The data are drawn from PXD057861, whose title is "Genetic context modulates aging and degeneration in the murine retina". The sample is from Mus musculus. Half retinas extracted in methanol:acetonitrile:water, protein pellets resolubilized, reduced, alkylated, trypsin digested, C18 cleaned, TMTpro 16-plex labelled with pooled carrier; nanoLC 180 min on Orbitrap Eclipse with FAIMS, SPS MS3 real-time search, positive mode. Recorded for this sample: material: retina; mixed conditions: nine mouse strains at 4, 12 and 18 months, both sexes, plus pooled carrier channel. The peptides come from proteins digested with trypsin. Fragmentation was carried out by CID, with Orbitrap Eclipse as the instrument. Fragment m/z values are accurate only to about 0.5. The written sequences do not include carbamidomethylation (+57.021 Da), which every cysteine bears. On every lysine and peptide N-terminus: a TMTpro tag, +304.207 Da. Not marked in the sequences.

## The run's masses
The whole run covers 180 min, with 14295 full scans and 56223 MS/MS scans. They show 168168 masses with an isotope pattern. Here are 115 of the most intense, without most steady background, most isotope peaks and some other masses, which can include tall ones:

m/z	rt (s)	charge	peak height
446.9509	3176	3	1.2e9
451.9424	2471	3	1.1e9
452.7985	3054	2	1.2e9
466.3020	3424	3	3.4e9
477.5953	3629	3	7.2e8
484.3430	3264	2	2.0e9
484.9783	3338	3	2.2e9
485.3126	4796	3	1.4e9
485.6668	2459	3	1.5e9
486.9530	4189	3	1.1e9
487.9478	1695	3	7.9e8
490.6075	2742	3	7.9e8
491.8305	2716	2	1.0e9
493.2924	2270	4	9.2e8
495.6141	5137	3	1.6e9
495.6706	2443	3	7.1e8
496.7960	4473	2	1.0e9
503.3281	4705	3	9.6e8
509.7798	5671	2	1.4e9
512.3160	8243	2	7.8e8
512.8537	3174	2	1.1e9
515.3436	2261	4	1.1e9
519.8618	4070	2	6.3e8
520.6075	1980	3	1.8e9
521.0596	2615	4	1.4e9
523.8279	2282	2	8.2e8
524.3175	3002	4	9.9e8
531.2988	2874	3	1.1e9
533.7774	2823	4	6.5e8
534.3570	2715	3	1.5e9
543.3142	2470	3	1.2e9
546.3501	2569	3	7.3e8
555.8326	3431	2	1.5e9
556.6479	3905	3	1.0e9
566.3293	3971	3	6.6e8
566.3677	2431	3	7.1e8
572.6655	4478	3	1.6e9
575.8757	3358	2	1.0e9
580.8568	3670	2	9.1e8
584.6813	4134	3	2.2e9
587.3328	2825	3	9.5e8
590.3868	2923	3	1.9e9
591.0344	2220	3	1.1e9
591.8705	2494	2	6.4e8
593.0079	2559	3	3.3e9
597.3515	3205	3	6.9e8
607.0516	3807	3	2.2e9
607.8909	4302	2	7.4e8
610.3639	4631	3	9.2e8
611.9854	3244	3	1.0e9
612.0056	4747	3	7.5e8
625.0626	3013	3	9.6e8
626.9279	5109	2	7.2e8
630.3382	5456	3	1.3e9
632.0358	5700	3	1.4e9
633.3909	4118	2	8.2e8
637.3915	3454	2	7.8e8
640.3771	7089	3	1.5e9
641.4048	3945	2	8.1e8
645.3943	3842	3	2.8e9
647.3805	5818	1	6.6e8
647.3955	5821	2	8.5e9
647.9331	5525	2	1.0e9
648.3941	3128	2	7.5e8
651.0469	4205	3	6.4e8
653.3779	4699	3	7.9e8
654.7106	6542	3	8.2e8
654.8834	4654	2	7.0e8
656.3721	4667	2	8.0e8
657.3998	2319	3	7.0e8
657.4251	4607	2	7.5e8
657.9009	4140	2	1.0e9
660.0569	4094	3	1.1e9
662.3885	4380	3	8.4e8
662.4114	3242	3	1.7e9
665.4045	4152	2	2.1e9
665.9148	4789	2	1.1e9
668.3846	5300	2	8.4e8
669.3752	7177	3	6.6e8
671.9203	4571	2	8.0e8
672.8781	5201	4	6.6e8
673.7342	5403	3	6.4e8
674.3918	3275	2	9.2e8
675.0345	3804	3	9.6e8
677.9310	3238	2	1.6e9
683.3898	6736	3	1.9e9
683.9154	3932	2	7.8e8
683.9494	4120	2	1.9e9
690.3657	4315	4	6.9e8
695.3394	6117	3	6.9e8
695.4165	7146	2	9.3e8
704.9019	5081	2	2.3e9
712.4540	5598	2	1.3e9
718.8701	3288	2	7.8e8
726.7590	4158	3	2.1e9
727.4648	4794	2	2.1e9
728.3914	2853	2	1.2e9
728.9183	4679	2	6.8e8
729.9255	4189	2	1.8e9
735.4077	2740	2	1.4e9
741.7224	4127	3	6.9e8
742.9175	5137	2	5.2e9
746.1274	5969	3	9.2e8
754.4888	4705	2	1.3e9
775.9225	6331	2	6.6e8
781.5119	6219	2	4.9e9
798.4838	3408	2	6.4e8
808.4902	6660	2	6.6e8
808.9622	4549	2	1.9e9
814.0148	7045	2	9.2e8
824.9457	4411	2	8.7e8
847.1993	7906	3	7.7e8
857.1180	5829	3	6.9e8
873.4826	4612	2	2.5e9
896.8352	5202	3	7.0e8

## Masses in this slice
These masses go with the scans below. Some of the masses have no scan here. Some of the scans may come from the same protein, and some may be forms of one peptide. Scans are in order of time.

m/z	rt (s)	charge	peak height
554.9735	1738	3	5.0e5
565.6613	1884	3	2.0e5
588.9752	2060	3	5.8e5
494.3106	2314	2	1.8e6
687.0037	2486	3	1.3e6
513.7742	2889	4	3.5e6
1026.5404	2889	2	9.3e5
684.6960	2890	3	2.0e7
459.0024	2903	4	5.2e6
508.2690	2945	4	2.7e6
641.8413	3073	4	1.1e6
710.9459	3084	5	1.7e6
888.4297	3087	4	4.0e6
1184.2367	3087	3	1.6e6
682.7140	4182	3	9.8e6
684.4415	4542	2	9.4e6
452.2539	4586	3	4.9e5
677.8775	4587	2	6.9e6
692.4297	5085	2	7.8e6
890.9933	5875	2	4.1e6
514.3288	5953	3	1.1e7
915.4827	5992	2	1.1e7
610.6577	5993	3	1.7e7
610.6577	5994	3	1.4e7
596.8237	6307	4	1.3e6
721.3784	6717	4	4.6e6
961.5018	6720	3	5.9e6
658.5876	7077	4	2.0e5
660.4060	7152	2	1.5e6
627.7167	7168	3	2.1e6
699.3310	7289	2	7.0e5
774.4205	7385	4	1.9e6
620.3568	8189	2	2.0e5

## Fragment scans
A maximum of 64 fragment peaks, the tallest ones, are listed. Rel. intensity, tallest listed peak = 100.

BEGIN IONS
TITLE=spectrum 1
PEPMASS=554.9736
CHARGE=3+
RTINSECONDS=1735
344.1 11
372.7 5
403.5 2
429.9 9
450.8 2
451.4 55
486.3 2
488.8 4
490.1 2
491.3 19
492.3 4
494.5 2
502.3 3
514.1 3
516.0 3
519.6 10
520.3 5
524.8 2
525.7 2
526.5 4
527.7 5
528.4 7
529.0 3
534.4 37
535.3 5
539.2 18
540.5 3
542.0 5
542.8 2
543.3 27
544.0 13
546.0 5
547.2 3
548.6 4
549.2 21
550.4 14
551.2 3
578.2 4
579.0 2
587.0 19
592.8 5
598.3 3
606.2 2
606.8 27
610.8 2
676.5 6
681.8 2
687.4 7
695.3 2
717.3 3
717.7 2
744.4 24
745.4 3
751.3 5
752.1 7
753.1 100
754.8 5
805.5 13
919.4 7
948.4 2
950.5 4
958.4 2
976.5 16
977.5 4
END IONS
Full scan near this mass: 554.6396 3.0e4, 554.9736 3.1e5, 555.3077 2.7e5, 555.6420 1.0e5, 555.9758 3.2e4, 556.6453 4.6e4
Best match: AN(+0.98)GQENGHVK (0.95)
Source protein: Myristoylated alanine-rich C-kinase substrate (Marcks, P26645)
Fragment assignments: 344.1 is y_3++, 429.9 is y_5++, 451.4 is y_1, 491.3 is b_2, 492.3 is b_2 isotope, 520.3 is a_3, 587.0 is y_8++, 606.8 is b_9++, 676.5 is b_4, 687.4 is y_3, 744.4 is y_4, 745.4 is y_4 isotope, 805.5 is b_5, 919.4 is b_6, 976.5 is b_7, 977.5 is b_7 isotope

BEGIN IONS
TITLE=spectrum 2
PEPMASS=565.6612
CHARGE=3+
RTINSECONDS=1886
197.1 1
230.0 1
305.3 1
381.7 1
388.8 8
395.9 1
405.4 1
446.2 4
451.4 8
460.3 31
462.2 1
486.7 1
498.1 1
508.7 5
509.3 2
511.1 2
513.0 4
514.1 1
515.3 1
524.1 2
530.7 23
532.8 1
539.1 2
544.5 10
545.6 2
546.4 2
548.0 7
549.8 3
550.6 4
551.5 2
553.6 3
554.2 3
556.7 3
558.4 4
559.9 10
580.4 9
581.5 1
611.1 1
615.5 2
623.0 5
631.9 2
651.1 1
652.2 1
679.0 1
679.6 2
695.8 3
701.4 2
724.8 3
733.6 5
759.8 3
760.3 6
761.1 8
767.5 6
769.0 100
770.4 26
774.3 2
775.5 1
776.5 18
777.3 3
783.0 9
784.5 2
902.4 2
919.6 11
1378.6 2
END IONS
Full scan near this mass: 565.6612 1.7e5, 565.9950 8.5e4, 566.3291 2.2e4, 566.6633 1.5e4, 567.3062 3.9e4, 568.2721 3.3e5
Best match: RASNGEPVEK (0.99)
Source protein: Migration and invasion enhancer 1 (Mien1, Q9CQ86)
Fragment assignments: 388.8 is y_4++, 451.4 is y_1, 460.3 is b_6++, 508.7 is b_7++, 558.4 is b_8++, 559.9 is precursor-H2O+++, 580.4 is y_2, 581.5 is y_2 isotope, 623.0 is b_9++, 733.6 is b_4, 776.5 is y_4, 902.4 is b_6-NH3, 919.6 is b_6

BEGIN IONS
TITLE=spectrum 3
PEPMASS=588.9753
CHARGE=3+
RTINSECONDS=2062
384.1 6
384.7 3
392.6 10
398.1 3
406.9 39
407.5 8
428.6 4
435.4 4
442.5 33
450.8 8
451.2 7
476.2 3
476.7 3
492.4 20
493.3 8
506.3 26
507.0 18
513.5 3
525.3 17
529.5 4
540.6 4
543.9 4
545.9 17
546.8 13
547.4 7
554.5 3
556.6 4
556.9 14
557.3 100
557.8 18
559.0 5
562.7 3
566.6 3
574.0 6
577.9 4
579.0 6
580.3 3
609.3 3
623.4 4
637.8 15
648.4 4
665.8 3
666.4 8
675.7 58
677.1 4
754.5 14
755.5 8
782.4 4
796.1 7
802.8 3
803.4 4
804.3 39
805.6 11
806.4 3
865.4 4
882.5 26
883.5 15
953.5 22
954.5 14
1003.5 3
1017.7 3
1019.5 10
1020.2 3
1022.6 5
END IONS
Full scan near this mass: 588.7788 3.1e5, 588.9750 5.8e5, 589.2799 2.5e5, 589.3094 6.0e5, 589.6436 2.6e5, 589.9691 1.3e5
Best match: GGGAQHAQYVGPYR (0.99)
Source protein: Serine/threonine-protein kinase BRSK2 (Brsk2, Q69Z98)
Fragment assignments: 406.9 is b_6++, 435.4 is y_3, 442.5 is b_7++, 492.4 is y_4, 493.3 is y_4 isotope, 506.3 is b_8++, 545.9 is y_9++, 547.4 is b_4, 637.8 is b_10++, 754.5 is y_6, 755.5 is y_6 isotope, 796.1 is b_13++, 882.5 is y_7, 953.5 is y_8, 954.5 is y_8 isotope

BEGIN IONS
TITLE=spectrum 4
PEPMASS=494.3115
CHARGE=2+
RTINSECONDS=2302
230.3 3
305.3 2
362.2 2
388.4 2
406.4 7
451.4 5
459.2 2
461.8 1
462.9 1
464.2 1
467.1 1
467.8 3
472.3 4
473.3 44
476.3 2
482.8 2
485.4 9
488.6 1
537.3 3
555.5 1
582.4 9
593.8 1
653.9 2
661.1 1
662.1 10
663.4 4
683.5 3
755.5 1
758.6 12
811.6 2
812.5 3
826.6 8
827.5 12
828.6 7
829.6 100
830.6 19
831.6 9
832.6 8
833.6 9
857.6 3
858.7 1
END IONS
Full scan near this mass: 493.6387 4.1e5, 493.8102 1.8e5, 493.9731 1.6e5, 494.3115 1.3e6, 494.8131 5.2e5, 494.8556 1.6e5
Best match: not identified

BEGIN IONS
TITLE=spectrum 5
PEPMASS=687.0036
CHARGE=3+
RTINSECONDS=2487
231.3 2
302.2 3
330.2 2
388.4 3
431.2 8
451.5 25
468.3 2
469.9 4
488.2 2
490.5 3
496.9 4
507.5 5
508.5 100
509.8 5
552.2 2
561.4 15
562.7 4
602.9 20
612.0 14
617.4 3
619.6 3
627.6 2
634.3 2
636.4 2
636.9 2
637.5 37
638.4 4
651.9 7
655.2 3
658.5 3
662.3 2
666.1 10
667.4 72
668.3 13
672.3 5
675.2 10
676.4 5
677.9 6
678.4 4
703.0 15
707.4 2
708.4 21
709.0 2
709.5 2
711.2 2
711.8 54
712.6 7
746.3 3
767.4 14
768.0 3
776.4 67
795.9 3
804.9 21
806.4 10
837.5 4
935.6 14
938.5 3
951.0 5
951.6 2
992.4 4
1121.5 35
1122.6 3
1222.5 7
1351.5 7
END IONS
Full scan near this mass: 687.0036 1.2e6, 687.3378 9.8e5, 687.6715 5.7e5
Best match: EDEQEGETEAEGK (0.99)
Source protein: Sodium/potassium/calcium exchanger 1 (Slc24a1, Q91WD8)
Fragment assignments: 451.5 is y_1, 469.9 is y_6++, 496.9 is b_6++, 508.5 is y_2, 561.4 is b_7++, 562.7 is y_8++, 602.9 is b_8-H2O++, 612.0 is b_8++, 627.6 is y_9++, 637.5 is y_3, 638.4 is y_3 isotope, 667.4 is b_9-H2O++, 678.4 is b_3, 703.0 is b_10-H2O++, 708.4 is y_4, 711.8 is b_10++, 767.4 is b_11-H2O++, 776.4 is b_11++, 795.9 is b_12-H2O++, 806.4 is b_4, 837.5 is y_5, 935.6 is b_5, 938.5 is y_6, 992.4 is b_6, 1121.5 is b_7, 1122.6 is b_7 isotope, 1222.5 is b_8, 1351.5 is b_9

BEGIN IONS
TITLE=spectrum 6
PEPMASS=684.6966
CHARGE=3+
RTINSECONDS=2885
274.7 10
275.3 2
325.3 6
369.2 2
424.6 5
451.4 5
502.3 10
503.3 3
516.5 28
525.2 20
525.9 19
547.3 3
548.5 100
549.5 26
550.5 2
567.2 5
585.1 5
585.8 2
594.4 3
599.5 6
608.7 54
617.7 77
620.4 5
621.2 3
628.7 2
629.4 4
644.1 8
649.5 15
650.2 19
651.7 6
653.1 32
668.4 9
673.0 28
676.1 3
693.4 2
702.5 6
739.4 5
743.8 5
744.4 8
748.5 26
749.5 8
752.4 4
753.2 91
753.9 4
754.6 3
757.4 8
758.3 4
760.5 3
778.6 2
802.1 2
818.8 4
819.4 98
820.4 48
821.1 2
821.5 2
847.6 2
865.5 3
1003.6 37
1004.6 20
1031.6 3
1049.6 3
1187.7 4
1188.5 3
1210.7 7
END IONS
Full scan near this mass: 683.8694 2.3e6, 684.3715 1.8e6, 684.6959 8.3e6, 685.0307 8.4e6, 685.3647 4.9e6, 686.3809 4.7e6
Best match: AEDGAAPSPSSETPK (0.99)
Source protein: Myristoylated alanine-rich C-kinase substrate (Marcks, P26645)
Fragment assignments: 274.7 is y_2++, 325.3 is y_3++, 451.4 is y_1, 502.3 is b_8++, 516.5 is y_7-H2O++, 525.2 is y_7++, 548.5 is y_2, 549.5 is y_2 isotope, 594.4 is b_10++, 617.7 is y_9++, 620.4 is b_3, 644.1 is y_10-H2O++, 649.5 is y_3, 653.1 is y_10++, 702.5 is b_12++, 748.5 is b_5, 749.5 is b_5 isotope, 753.2 is b_13++, 760.5 is y_4-H2O, 778.6 is y_4, 819.4 is b_6, 820.4 is b_6 isotope, 865.5 is y_5, 1003.6 is b_8, 1004.6 is b_8 isotope, 1031.6 is y_7-H2O, 1049.6 is y_7, 1187.7 is b_10

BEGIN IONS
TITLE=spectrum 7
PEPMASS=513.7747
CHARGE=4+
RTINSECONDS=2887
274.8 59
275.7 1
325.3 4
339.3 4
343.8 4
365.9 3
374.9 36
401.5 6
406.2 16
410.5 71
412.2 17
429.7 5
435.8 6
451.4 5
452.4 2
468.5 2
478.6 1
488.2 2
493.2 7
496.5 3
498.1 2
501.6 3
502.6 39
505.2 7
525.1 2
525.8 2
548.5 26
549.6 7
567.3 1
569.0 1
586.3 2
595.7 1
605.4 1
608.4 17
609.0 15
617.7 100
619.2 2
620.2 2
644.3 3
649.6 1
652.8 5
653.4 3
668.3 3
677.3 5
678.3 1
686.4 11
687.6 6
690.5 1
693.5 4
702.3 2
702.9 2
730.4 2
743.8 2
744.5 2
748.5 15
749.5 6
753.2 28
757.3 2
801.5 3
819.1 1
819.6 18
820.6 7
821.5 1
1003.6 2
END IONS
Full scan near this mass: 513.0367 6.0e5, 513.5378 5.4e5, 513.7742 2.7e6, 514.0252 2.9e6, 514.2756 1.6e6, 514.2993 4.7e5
The same neutral mass as scan 6, at another charge and at about the same time. Shared peaks include scan 6's b_6, b_8++, b_13++, y_1, y_2, y_2++, y_3++ and y_9++.
Best match: AEDGAAPSPSSETPK (0.99)
Source protein: Myristoylated alanine-rich C-kinase substrate (Marcks, P26645)
Fragment assignments: 274.8 is y_2++, 325.3 is y_3++, 374.9 is b_5++, 410.5 is b_6++, 451.4 is y_1, 452.4 is y_1 isotope, 502.6 is b_8++, 505.2 is b_2, 548.5 is y_2, 549.6 is y_2 isotope, 608.4 is y_9-H2O++, 617.7 is y_9++, 677.3 is b_4, 678.3 is b_4 isotope, 693.5 is b_12-H2O++, 748.5 is b_5, 749.5 is b_5 isotope, 753.2 is b_13++, 819.6 is b_6, 820.6 is b_6 isotope

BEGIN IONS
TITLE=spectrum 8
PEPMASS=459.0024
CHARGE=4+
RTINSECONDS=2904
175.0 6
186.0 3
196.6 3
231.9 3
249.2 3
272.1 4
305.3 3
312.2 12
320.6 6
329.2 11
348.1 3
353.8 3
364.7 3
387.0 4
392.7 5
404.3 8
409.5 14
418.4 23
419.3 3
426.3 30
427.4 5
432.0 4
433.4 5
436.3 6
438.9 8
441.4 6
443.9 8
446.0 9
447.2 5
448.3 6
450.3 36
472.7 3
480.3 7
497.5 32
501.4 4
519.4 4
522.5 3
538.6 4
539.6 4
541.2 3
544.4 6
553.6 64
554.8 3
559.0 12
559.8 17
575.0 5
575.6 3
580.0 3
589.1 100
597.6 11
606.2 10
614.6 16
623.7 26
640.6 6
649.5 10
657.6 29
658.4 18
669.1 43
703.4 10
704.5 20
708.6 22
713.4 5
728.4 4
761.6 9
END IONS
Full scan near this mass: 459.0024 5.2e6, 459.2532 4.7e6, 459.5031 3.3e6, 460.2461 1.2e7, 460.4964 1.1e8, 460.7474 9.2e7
Best match: LTSFRPVACANHR (0.99)
Source protein: Beta-crystallin A4 (Cryba4, Q9JJV0)
Fragment assignments: 312.2 is y_2, 329.2 is y_5++, 364.7 is y_6++, 418.4 is b_1, 419.3 is b_1 isotope, 426.3 is y_3, 427.4 is y_3 isotope, 497.5 is y_4, 501.4 is b_2-H2O, 519.4 is b_2, 553.6 is b_7++, 589.1 is b_8++, 614.6 is y_10++, 657.6 is y_5 or y_11++, 669.1 is b_9++, 704.5 is b_10++, 708.6 is y_12++, 728.4 is y_6, 761.6 is b_11++

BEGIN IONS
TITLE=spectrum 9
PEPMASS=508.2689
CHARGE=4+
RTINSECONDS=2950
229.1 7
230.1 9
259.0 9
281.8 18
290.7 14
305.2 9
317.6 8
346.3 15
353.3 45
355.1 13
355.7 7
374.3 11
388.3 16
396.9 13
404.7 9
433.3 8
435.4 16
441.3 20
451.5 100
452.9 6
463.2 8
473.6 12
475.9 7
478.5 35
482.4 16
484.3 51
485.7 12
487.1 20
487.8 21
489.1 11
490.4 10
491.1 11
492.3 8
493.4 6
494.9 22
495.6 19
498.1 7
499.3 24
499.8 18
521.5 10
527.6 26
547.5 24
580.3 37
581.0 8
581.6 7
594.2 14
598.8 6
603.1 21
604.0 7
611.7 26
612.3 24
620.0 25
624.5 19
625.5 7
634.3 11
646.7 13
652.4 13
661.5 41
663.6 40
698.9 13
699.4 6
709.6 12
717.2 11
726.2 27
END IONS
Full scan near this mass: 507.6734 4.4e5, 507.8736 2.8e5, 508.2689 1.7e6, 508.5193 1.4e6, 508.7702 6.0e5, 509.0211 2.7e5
Best match: QSNASSDVEVEEK (0.99)
Source protein: PC4 and SFRS1-interacting protein (Psip1, Q99JF8)
Fragment assignments: 353.3 is b_4++, 451.5 is y_1, 547.5 is b_8++, 580.3 is y_2, 611.7 is b_9++, 620.0 is y_8++, 634.3 is b_3, 661.5 is b_10++, 663.6 is y_9++, 698.9 is y_10++, 726.2 is b_11++

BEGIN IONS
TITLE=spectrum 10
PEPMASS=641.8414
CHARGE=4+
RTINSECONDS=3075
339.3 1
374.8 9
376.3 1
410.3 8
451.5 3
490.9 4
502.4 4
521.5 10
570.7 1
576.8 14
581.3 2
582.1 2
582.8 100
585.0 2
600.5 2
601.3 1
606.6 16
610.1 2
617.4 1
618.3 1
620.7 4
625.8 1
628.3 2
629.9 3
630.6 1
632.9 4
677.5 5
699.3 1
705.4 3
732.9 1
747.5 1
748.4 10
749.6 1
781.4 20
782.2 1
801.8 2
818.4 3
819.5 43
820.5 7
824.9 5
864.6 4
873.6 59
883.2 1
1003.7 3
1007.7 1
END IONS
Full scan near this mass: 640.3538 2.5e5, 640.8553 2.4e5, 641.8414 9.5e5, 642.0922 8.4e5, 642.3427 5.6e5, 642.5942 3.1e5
Compared with scan 7, this peptide measures about 512.27 Da heavier. Shared peaks include scan 7's b_4, b_5, b_5++, b_6, b_8++ and y_1. Moved by the same mass, divided by the ion's charge: that scan's y_9++ to 873.6 (y_10++ here).
Best match: AEDGAAPSPSSET(+79.97)PKK (0.60); alternatively AEDGAAPSPS(+79.97)SETPKK (0.20); alternatively AEDGAAPSPSS(+79.97)ETPKK (0.20)
The site of the modification is ambiguous.
Source protein: Myristoylated alanine-rich C-kinase substrate (Marcks, P26645)
Fragment assignments (best match): 374.8 is b_5++, 451.5 is y_1, 490.9 is y_3++, 502.4 is b_8++, 521.5 is y_8+++, 576.8 is y_10-H2O+++, 582.8 is y_10+++, 606.6 is y_11+++, 677.5 is b_4, 748.4 is b_5, 749.6 is b_5 isotope, 781.4 is y_8++, 819.5 is b_6, 820.5 is b_6 isotope, 864.6 is y_10-H2O++, 873.6 is y_10++, 1003.7 is b_8

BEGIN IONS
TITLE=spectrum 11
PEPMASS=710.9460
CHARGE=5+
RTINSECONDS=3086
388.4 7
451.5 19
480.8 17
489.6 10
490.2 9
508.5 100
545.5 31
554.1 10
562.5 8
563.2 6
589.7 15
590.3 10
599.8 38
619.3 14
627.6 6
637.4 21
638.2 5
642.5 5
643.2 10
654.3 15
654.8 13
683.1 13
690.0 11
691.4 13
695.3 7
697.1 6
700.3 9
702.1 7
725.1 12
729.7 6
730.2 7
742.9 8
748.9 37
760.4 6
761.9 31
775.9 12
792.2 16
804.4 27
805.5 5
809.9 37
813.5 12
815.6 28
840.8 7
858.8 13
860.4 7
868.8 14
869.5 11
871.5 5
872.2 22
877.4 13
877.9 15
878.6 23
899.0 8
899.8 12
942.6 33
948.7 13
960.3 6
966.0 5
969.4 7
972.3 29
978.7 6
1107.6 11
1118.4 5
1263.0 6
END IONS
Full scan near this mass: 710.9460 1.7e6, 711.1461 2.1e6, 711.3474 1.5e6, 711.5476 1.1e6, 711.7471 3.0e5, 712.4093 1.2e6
Against scan 5, this peptide measures about 1491.70 Da heavier. The peaks in common include scan 5's y_1, y_2, y_3, y_8++ and y_9++.
Best match: EQEGETEAEGKEDEQEGETEAEGK (0.99)
Source protein: Sodium/potassium/calcium exchanger 1 (Slc24a1, Q91WD8)
Fragment assignments: 451.5 is y_1, 508.5 is y_2, 562.5 is b_2, 563.2 is y_8++, 627.6 is y_9++, 637.4 is y_3, 638.2 is y_3 isotope, 691.4 is b_3, 748.9 is y_15+++, 792.2 is y_16+++, 813.5 is y_12++, 815.6 is y_17+++, 858.8 is y_18+++, 877.4 is b_5, 877.9 is y_13++, 899.0 is b_11++, 978.7 is b_6, 1107.6 is b_7

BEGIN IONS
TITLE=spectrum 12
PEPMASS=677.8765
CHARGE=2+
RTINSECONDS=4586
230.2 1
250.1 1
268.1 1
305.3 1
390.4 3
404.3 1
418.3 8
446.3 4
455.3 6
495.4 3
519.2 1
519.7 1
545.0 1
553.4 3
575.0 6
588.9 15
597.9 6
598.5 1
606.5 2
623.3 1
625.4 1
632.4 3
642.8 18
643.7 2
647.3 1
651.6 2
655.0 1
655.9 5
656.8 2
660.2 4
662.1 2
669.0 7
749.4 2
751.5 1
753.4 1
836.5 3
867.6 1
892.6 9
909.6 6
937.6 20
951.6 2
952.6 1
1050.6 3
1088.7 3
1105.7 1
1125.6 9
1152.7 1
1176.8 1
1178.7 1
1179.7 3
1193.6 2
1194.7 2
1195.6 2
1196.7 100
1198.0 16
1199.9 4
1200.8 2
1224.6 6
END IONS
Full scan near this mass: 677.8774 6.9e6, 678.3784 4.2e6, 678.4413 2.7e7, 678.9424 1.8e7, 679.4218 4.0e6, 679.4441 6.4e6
Relative to scan 8, this peptide measures about 478.24 Da lighter. Recurring here: scan 8's b_1, b_7++ and b_8++. Moved by the same mass: that scan's y_6 to 250.1 (y_2 here).
Best match: LTSFRPVAC (0.99)
Source protein: Beta-crystallin A4 (Cryba4, Q9JJV0)
Fragment assignments: 250.1 is y_2, 390.4 is a_1, 418.3 is b_1, 446.3 is y_4, 455.3 is b_5++, 553.4 is b_7++, 588.9 is b_8++, 669.0 is precursor-H2O++, 836.5 is y_7, 892.6 is b_5-NH3, 909.6 is b_5, 937.6 is y_8, 1088.7 is b_7-NH3, 1176.8 is b_8

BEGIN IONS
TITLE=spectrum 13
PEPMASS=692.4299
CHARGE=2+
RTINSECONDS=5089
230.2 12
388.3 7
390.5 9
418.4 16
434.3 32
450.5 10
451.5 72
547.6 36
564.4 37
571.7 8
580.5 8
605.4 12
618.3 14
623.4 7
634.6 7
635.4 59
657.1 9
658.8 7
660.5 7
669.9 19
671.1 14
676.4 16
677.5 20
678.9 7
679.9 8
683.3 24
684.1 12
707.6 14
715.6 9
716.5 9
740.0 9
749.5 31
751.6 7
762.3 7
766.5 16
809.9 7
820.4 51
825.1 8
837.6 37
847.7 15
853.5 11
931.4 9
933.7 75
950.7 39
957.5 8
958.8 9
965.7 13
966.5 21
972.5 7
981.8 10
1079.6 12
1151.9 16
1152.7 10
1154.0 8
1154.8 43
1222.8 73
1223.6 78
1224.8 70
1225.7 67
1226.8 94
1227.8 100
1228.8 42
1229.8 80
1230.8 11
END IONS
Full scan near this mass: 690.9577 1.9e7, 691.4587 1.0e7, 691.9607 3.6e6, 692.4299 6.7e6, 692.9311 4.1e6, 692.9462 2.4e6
Best match: LLSMPSK (0.95)
Source protein: Ubiquitin carboxyl-terminal hydrolase 47 (Usp47, Q8BY87)
Fragment assignments: 390.5 is a_1, 418.4 is b_1, 451.5 is y_1, 618.3 is b_3 or y_3-NH3, 635.4 is y_3, 683.3 is precursor-H2O++, 749.5 is b_4, 766.5 is y_4, 853.5 is y_5, 933.7 is b_6, 966.5 is y_6

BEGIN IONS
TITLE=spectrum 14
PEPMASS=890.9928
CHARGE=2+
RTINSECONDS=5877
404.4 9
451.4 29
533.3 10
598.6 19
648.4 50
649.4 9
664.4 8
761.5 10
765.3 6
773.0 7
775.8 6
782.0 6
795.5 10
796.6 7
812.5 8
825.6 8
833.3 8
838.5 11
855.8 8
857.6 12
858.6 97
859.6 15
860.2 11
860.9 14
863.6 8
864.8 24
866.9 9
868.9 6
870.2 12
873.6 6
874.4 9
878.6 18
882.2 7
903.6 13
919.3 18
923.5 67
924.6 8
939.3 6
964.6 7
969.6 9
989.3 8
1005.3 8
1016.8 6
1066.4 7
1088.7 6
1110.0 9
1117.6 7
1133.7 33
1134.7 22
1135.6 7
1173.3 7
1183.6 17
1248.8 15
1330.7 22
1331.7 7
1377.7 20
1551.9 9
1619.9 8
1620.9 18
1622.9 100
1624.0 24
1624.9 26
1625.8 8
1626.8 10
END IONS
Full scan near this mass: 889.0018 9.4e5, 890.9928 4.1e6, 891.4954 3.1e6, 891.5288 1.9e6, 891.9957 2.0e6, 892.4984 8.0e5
Best match: VEDFQPYFK (0.99)
Source protein: Peroxiredoxin-like 2A (Prxl2a, Q9CYH2)
Fragment assignments: 404.4 is b_1, 451.4 is y_1, 533.3 is b_2, 598.6 is y_2, 648.4 is b_3, 649.4 is b_3 isotope, 761.5 is y_3, 795.5 is b_4, 796.6 is b_4 isotope, 858.6 is y_4, 859.6 is y_4 isotope, 882.2 is precursor-H2O++, 923.5 is b_5, 924.6 is b_5 isotope, 969.6 is y_5-NH3, 1133.7 is y_6, 1134.7 is y_6 isotope, 1183.6 is b_7, 1248.8 is y_7, 1330.7 is b_8, 1331.7 is b_8 isotope, 1377.7 is y_8

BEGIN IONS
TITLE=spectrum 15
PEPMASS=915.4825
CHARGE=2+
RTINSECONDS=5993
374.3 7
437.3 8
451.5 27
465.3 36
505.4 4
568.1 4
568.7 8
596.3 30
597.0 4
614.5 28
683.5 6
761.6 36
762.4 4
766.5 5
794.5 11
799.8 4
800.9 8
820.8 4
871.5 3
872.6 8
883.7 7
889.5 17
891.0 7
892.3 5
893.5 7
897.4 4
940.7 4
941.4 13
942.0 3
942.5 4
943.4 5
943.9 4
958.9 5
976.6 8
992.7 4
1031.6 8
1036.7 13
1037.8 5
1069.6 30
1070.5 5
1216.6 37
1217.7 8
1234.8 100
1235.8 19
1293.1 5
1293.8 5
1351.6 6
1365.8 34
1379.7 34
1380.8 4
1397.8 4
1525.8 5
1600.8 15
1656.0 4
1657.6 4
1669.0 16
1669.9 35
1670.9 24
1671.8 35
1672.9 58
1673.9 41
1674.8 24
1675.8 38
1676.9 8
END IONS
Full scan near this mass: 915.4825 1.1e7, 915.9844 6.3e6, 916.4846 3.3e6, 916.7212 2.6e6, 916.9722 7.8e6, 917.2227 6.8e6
Best match: CMPTFQFYK (0.99)
Source protein: Thioredoxin (Txn, P10639)
Fragment assignments: 437.3 is a_1, 451.5 is y_1, 465.3 is b_1, 596.3 is b_2, 614.5 is y_2, 683.5 is y_8++, 761.6 is y_3, 766.5 is a_4, 794.5 is b_4, 871.5 is y_4-H2O, 872.6 is y_4-NH3, 889.5 is y_4, 941.4 is b_5, 1036.7 is y_5, 1037.8 is y_5 isotope, 1069.6 is b_6, 1070.5 is b_6 isotope, 1216.6 is b_7, 1234.8 is y_7, 1235.8 is y_7 isotope, 1365.8 is y_8, 1379.7 is b_8, 1380.8 is b_8 isotope

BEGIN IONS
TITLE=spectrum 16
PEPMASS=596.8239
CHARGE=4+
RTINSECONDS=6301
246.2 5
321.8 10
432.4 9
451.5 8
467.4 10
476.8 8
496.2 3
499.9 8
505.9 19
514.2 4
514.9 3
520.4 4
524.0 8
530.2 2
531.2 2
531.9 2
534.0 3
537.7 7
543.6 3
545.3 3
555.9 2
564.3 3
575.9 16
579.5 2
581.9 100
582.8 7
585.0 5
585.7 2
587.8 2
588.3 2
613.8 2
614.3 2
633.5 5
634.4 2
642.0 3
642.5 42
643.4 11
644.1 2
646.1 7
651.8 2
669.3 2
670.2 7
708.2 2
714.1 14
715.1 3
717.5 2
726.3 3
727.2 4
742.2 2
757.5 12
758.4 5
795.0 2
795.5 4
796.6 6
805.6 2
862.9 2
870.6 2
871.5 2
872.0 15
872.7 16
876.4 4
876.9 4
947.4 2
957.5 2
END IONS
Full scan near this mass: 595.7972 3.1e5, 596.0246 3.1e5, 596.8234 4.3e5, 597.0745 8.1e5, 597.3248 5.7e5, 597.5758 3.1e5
Best match: NTIYHLMLHSLDPLGEAR (0.99)
Source protein: Sodium/potassium/calcium exchanger 1 (Slc24a1, Q91WD8)
Fragment assignments: 246.2 is y_2, 321.8 is y_6++, 432.4 is y_4, 467.4 is b_5++, 505.9 is b_10+++, 520.4 is b_2, 545.3 is y_5, 581.9 is b_12+++, 633.5 is b_3, 634.4 is b_3 isotope, 642.5 is y_6, 643.4 is y_6 isotope, 714.1 is b_16+++, 757.5 is y_7, 758.4 is y_7 isotope, 795.0 is y_14++, 796.6 is b_4, 870.6 is y_8, 872.0 is b_12++

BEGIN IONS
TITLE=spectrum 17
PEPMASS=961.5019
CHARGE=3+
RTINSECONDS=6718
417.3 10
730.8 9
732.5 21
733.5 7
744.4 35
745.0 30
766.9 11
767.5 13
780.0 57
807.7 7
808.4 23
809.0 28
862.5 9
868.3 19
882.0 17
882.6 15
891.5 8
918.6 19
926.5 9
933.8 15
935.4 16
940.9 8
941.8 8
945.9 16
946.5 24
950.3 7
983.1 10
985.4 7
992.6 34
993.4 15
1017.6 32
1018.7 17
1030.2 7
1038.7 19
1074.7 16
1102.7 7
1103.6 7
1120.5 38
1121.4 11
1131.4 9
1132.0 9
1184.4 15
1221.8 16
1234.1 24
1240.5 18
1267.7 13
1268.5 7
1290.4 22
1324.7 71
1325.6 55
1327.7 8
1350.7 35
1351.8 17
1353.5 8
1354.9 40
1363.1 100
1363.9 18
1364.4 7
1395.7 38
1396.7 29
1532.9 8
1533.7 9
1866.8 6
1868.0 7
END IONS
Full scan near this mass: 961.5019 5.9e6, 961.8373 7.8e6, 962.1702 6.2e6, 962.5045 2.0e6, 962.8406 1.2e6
Best match: VLSGAWVGFEHAGFQGQQYVLER (0.99)
Source protein: Beta-crystallin A4 (Cryba4, Q9JJV0)
Fragment assignments: 417.3 is y_3, 732.5 is b_5, 733.5 is b_5 isotope, 744.4 is b_11++, 766.9 is y_13++, 780.0 is b_12++, 808.4 is b_13++, 882.0 is b_14++, 918.6 is b_6, 933.8 is y_16++, 935.4 is y_7, 946.5 is b_15++, 983.1 is y_17++, 992.6 is y_8, 1017.6 is b_7, 1018.7 is b_7 isotope, 1038.7 is b_17++, 1074.7 is b_8, 1120.5 is y_9, 1121.4 is y_9 isotope, 1184.4 is b_19++, 1221.8 is b_9, 1234.1 is b_20++, 1240.5 is y_22++, 1267.7 is y_10, 1268.5 is y_10 isotope, 1290.4 is b_21++, 1324.7 is y_11, 1325.6 is y_11 isotope, 1350.7 is b_10, 1351.8 is b_10 isotope, 1354.9 is b_22++, 1395.7 is y_12, 1396.7 is y_12 isotope, 1532.9 is y_13

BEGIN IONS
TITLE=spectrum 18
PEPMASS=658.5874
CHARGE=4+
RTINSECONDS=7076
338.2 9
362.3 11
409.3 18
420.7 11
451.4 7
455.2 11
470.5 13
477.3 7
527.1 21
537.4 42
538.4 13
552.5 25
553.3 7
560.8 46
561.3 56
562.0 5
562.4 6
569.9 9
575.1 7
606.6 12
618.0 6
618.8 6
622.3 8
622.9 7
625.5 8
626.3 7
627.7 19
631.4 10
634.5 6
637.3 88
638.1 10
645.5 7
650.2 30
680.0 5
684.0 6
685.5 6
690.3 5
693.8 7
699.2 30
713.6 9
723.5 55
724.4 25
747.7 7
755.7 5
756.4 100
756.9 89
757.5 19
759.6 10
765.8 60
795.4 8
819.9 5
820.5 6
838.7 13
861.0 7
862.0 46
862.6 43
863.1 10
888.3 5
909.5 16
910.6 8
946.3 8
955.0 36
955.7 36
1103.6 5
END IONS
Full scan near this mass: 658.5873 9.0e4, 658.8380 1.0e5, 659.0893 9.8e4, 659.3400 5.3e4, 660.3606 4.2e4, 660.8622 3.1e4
Best match: GDILHVISQEDPNWWQAYR (0.99)
Source protein: Protein PALS1 (Pals1, Q9JLB2)
Fragment assignments: 338.2 is y_2, 362.3 is b_1, 409.3 is y_3, 420.7 is b_5++, 470.5 is b_6++, 477.3 is b_2, 527.1 is b_7++, 537.4 is y_4, 538.4 is y_4 isotope, 560.8 is y_8++, 625.5 is b_9-H2O++, 634.5 is b_9++, 685.5 is b_4-H2O, 699.2 is b_10++, 723.5 is y_5, 724.4 is y_5 isotope, 756.4 is b_11++, 862.0 is b_13++, 909.5 is y_6, 910.6 is y_6 isotope, 946.3 is b_14-H2O++, 955.0 is b_14++

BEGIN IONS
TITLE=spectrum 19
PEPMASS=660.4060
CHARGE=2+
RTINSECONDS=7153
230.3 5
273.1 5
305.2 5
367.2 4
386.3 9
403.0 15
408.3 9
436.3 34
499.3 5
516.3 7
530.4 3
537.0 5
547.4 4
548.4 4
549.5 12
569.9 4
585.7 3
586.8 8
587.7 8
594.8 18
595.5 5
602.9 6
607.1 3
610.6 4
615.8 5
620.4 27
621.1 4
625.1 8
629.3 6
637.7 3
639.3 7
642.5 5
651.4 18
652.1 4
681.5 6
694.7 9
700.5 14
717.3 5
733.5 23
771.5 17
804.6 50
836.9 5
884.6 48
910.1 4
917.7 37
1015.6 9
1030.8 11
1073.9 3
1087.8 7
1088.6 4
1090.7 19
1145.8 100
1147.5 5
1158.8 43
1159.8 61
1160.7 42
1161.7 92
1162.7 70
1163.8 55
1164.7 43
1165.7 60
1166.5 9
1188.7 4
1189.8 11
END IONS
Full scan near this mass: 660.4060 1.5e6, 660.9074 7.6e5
Best match: MLALALLDR (0.99)
Source protein: MKIAA0225 protein (Nup205, Q6ZQG1)
Fragment assignments: 386.3 is y_3-NH3 or y_7++, 408.3 is a_1, 436.3 is b_1, 499.3 is y_4-NH3, 516.3 is y_4, 549.5 is b_2, 620.4 is b_3, 651.4 is precursor-H2O++, 700.5 is y_6, 733.5 is b_4, 771.5 is y_7, 804.6 is b_5, 884.6 is y_8, 917.7 is b_6, 1030.8 is b_7, 1145.8 is b_8

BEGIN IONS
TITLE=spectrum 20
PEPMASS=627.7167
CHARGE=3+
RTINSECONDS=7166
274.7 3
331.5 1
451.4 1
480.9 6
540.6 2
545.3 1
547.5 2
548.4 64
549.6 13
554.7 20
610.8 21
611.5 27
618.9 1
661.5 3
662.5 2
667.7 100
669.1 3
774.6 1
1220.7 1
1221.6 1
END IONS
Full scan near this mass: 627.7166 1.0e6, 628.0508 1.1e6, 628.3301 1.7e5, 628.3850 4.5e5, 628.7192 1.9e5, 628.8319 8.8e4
Best match: DIELQGFLIPK (0.99)
Source protein: Cytochrome P450 (Cyp2d22, Q9JKY7)
Fragment assignments: 274.7 is y_2++, 451.4 is y_1, 548.4 is y_2, 549.6 is y_2 isotope, 554.7 is b_7++, 610.8 is y_8++ or b_8++, 661.5 is y_3, 667.7 is b_9++, 774.6 is y_4, 1220.7 is b_8

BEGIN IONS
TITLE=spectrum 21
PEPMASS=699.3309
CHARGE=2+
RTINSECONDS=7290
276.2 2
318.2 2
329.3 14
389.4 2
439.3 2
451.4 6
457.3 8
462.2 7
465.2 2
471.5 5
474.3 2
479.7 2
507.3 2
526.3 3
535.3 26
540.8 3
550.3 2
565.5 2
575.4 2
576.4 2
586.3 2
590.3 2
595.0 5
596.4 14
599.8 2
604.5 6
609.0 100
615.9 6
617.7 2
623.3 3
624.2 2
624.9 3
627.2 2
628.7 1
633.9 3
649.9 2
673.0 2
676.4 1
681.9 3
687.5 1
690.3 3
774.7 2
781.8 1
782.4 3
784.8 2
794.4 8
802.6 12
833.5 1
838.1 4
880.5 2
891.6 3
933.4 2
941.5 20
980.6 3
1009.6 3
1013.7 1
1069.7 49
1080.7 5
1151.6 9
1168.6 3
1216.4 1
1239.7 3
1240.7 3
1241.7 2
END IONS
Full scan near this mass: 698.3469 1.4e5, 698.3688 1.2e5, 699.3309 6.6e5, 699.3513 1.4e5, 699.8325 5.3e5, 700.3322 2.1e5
Compared with scan 15, the neutral mass is about 432.30 Da lighter. The peaks in common include that scan's b_2, b_4, b_5 and b_6. Moved by the same mass: that scan's y_3 to 329.3 (y_2 here), y_4 to 457.3 (y_3 here), y_5 to 604.5 (y_4 here), y_7 to 802.6 (y_6 here).
Best match: CMPTFQFY (0.99)
Source protein: Thioredoxin (Txn, P10639)
Fragment assignments: 329.3 is y_2, 439.3 is y_3-H2O, 457.3 is y_3, 596.4 is b_2, 604.5 is y_4, 794.4 is b_4, 802.6 is y_6, 941.5 is b_5, 1069.7 is b_6

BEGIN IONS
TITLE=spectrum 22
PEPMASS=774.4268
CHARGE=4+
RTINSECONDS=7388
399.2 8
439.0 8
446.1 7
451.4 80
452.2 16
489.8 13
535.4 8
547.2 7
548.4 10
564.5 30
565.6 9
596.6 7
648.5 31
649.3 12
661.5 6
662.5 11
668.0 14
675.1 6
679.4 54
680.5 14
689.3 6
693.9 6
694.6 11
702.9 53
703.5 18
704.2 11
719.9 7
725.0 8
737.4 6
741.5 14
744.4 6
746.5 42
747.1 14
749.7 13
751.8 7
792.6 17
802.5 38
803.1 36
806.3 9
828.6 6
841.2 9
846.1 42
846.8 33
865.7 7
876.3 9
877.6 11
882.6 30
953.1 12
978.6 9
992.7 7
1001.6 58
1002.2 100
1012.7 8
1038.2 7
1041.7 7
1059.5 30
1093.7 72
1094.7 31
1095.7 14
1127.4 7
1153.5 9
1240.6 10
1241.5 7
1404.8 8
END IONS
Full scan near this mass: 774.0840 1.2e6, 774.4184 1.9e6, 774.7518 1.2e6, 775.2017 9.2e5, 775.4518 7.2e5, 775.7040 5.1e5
Best match: MVITQTDPDVSPGTTNLDIIDLK (0.99)
Source protein: MAM domain-containing glycosylphosphatidylinositol anchor protein 2 (Mdga2, P60755)
Fragment assignments: 451.4 is y_1, 452.2 is y_1 isotope, 535.4 is b_2, 564.5 is y_2, 565.6 is y_2 isotope, 648.5 is b_3, 649.3 is b_3 isotope, 661.5 is y_3-H2O, 662.5 is y_3-NH3, 675.1 is y_9++, 679.4 is y_3, 680.5 is y_3 isotope, 737.4 is b_11-H2O++, 746.5 is b_11++, 792.6 is y_4, 802.5 is y_12++, 846.1 is y_13++, 877.6 is b_5, 953.1 is y_15++, 978.6 is b_6, 992.7 is y_16-H2O++, 1001.6 is y_16++, 1038.2 is b_17++, 1059.5 is y_17++, 1093.7 is b_7, 1094.7 is b_7 isotope, 1404.8 is b_10

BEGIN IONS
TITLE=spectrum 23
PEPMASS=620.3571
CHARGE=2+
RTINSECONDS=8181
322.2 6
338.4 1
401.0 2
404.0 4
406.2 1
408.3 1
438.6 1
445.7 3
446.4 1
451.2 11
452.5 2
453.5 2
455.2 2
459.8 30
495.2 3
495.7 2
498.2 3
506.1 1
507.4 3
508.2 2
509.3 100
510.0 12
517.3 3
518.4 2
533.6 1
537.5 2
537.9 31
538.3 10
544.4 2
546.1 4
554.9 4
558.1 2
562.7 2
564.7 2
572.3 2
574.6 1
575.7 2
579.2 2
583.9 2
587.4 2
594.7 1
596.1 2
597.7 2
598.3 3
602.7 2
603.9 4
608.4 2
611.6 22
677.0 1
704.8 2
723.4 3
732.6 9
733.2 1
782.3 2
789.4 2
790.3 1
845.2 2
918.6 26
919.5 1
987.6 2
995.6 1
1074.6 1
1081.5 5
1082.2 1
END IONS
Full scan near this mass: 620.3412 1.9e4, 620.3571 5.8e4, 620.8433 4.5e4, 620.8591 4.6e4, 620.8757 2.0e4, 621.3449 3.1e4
Best match: VLSGAWVGF (0.99)
Source protein: Beta-crystallin A4 (Cryba4, Q9JJV0)
Fragment assignments: 322.2 is y_3, 517.3 is b_2, 611.6 is precursor-H2O++, 723.4 is y_7, 732.6 is b_5, 918.6 is b_6, 919.5 is b_6 isotope

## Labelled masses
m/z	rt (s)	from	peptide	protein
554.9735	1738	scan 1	AN(+0.98)GQENGHVK	Marcks
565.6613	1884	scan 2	RASNGEPVEK	Mien1
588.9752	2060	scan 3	GGGAQHAQYVGPYR	Brsk2
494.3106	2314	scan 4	unassigned	-
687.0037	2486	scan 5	EDEQEGETEAEGK	Slc24a1
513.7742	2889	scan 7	AEDGAAPSPSSETPK	Marcks
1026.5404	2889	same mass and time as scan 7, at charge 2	AEDGAAPSPSSETPK	Marcks
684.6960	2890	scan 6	AEDGAAPSPSSETPK	Marcks
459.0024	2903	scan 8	LTSFRPVACANHR	Cryba4
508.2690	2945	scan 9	QSNASSDVEVEEK	Psip1
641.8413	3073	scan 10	AEDGAAPSPSSET(+79.97)PKK (site uncertain)	Marcks
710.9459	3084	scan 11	EQEGETEAEGKEDEQEGETEAEGK	Slc24a1
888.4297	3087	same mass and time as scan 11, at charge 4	EQEGETEAEGKEDEQEGETEAEGK	Slc24a1
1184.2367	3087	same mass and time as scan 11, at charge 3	EQEGETEAEGKEDEQEGETEAEGK	Slc24a1
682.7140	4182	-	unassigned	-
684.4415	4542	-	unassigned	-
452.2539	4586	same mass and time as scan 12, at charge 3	LTSFRPVAC	Cryba4
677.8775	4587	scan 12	LTSFRPVAC	Cryba4
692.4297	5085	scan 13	LLSMPSK	Usp47
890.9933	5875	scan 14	VEDFQPYFK	Prxl2a
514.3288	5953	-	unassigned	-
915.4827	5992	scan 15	CMPTFQFYK	Txn
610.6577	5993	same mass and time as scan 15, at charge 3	CMPTFQFYK	Txn
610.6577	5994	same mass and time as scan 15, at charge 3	CMPTFQFYK	Txn
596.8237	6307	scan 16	NTIYHLMLHSLDPLGEAR	Slc24a1
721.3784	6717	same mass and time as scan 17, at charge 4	VLSGAWVGFEHAGFQGQQYVLER	Cryba4
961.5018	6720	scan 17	VLSGAWVGFEHAGFQGQQYVLER	Cryba4
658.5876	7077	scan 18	GDILHVISQEDPNWWQAYR	Pals1
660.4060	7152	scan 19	MLALALLDR	Nup205
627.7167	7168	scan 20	DIELQGFLIPK	Cyp2d22
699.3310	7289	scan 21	CMPTFQFY	Txn
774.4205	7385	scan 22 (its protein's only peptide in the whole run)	MVITQTDPDVSPGTTNLDIIDLK	Mdga2 (rests on one peptide)
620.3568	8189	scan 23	VLSGAWVGF	Cryba4

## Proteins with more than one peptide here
- Scans 1, 6, 7 and 10: 3 peptides of Myristoylated alanine-rich C-kinase substrate (Marcks, P26645). These scans cover residues 31-40 and 131-146 of its 309 residues.
- Scans 5, 11 and 16: 3 peptides of Sodium/potassium/calcium exchanger 1 (Slc24a1, Q91WD8). These scans cover residues 636-653 and 763-786 of its 1130 residues.
- Scans 8, 12, 17 and 23: 4 peptides of Beta-crystallin A4 (Cryba4, Q9JJV0). These scans cover residues 49-71 and 91-103 of its 196 residues.
- Scans 15 and 21: 2 peptides of Thioredoxin (Txn, P10639). These scans cover residues 73-81 of its 105 residues.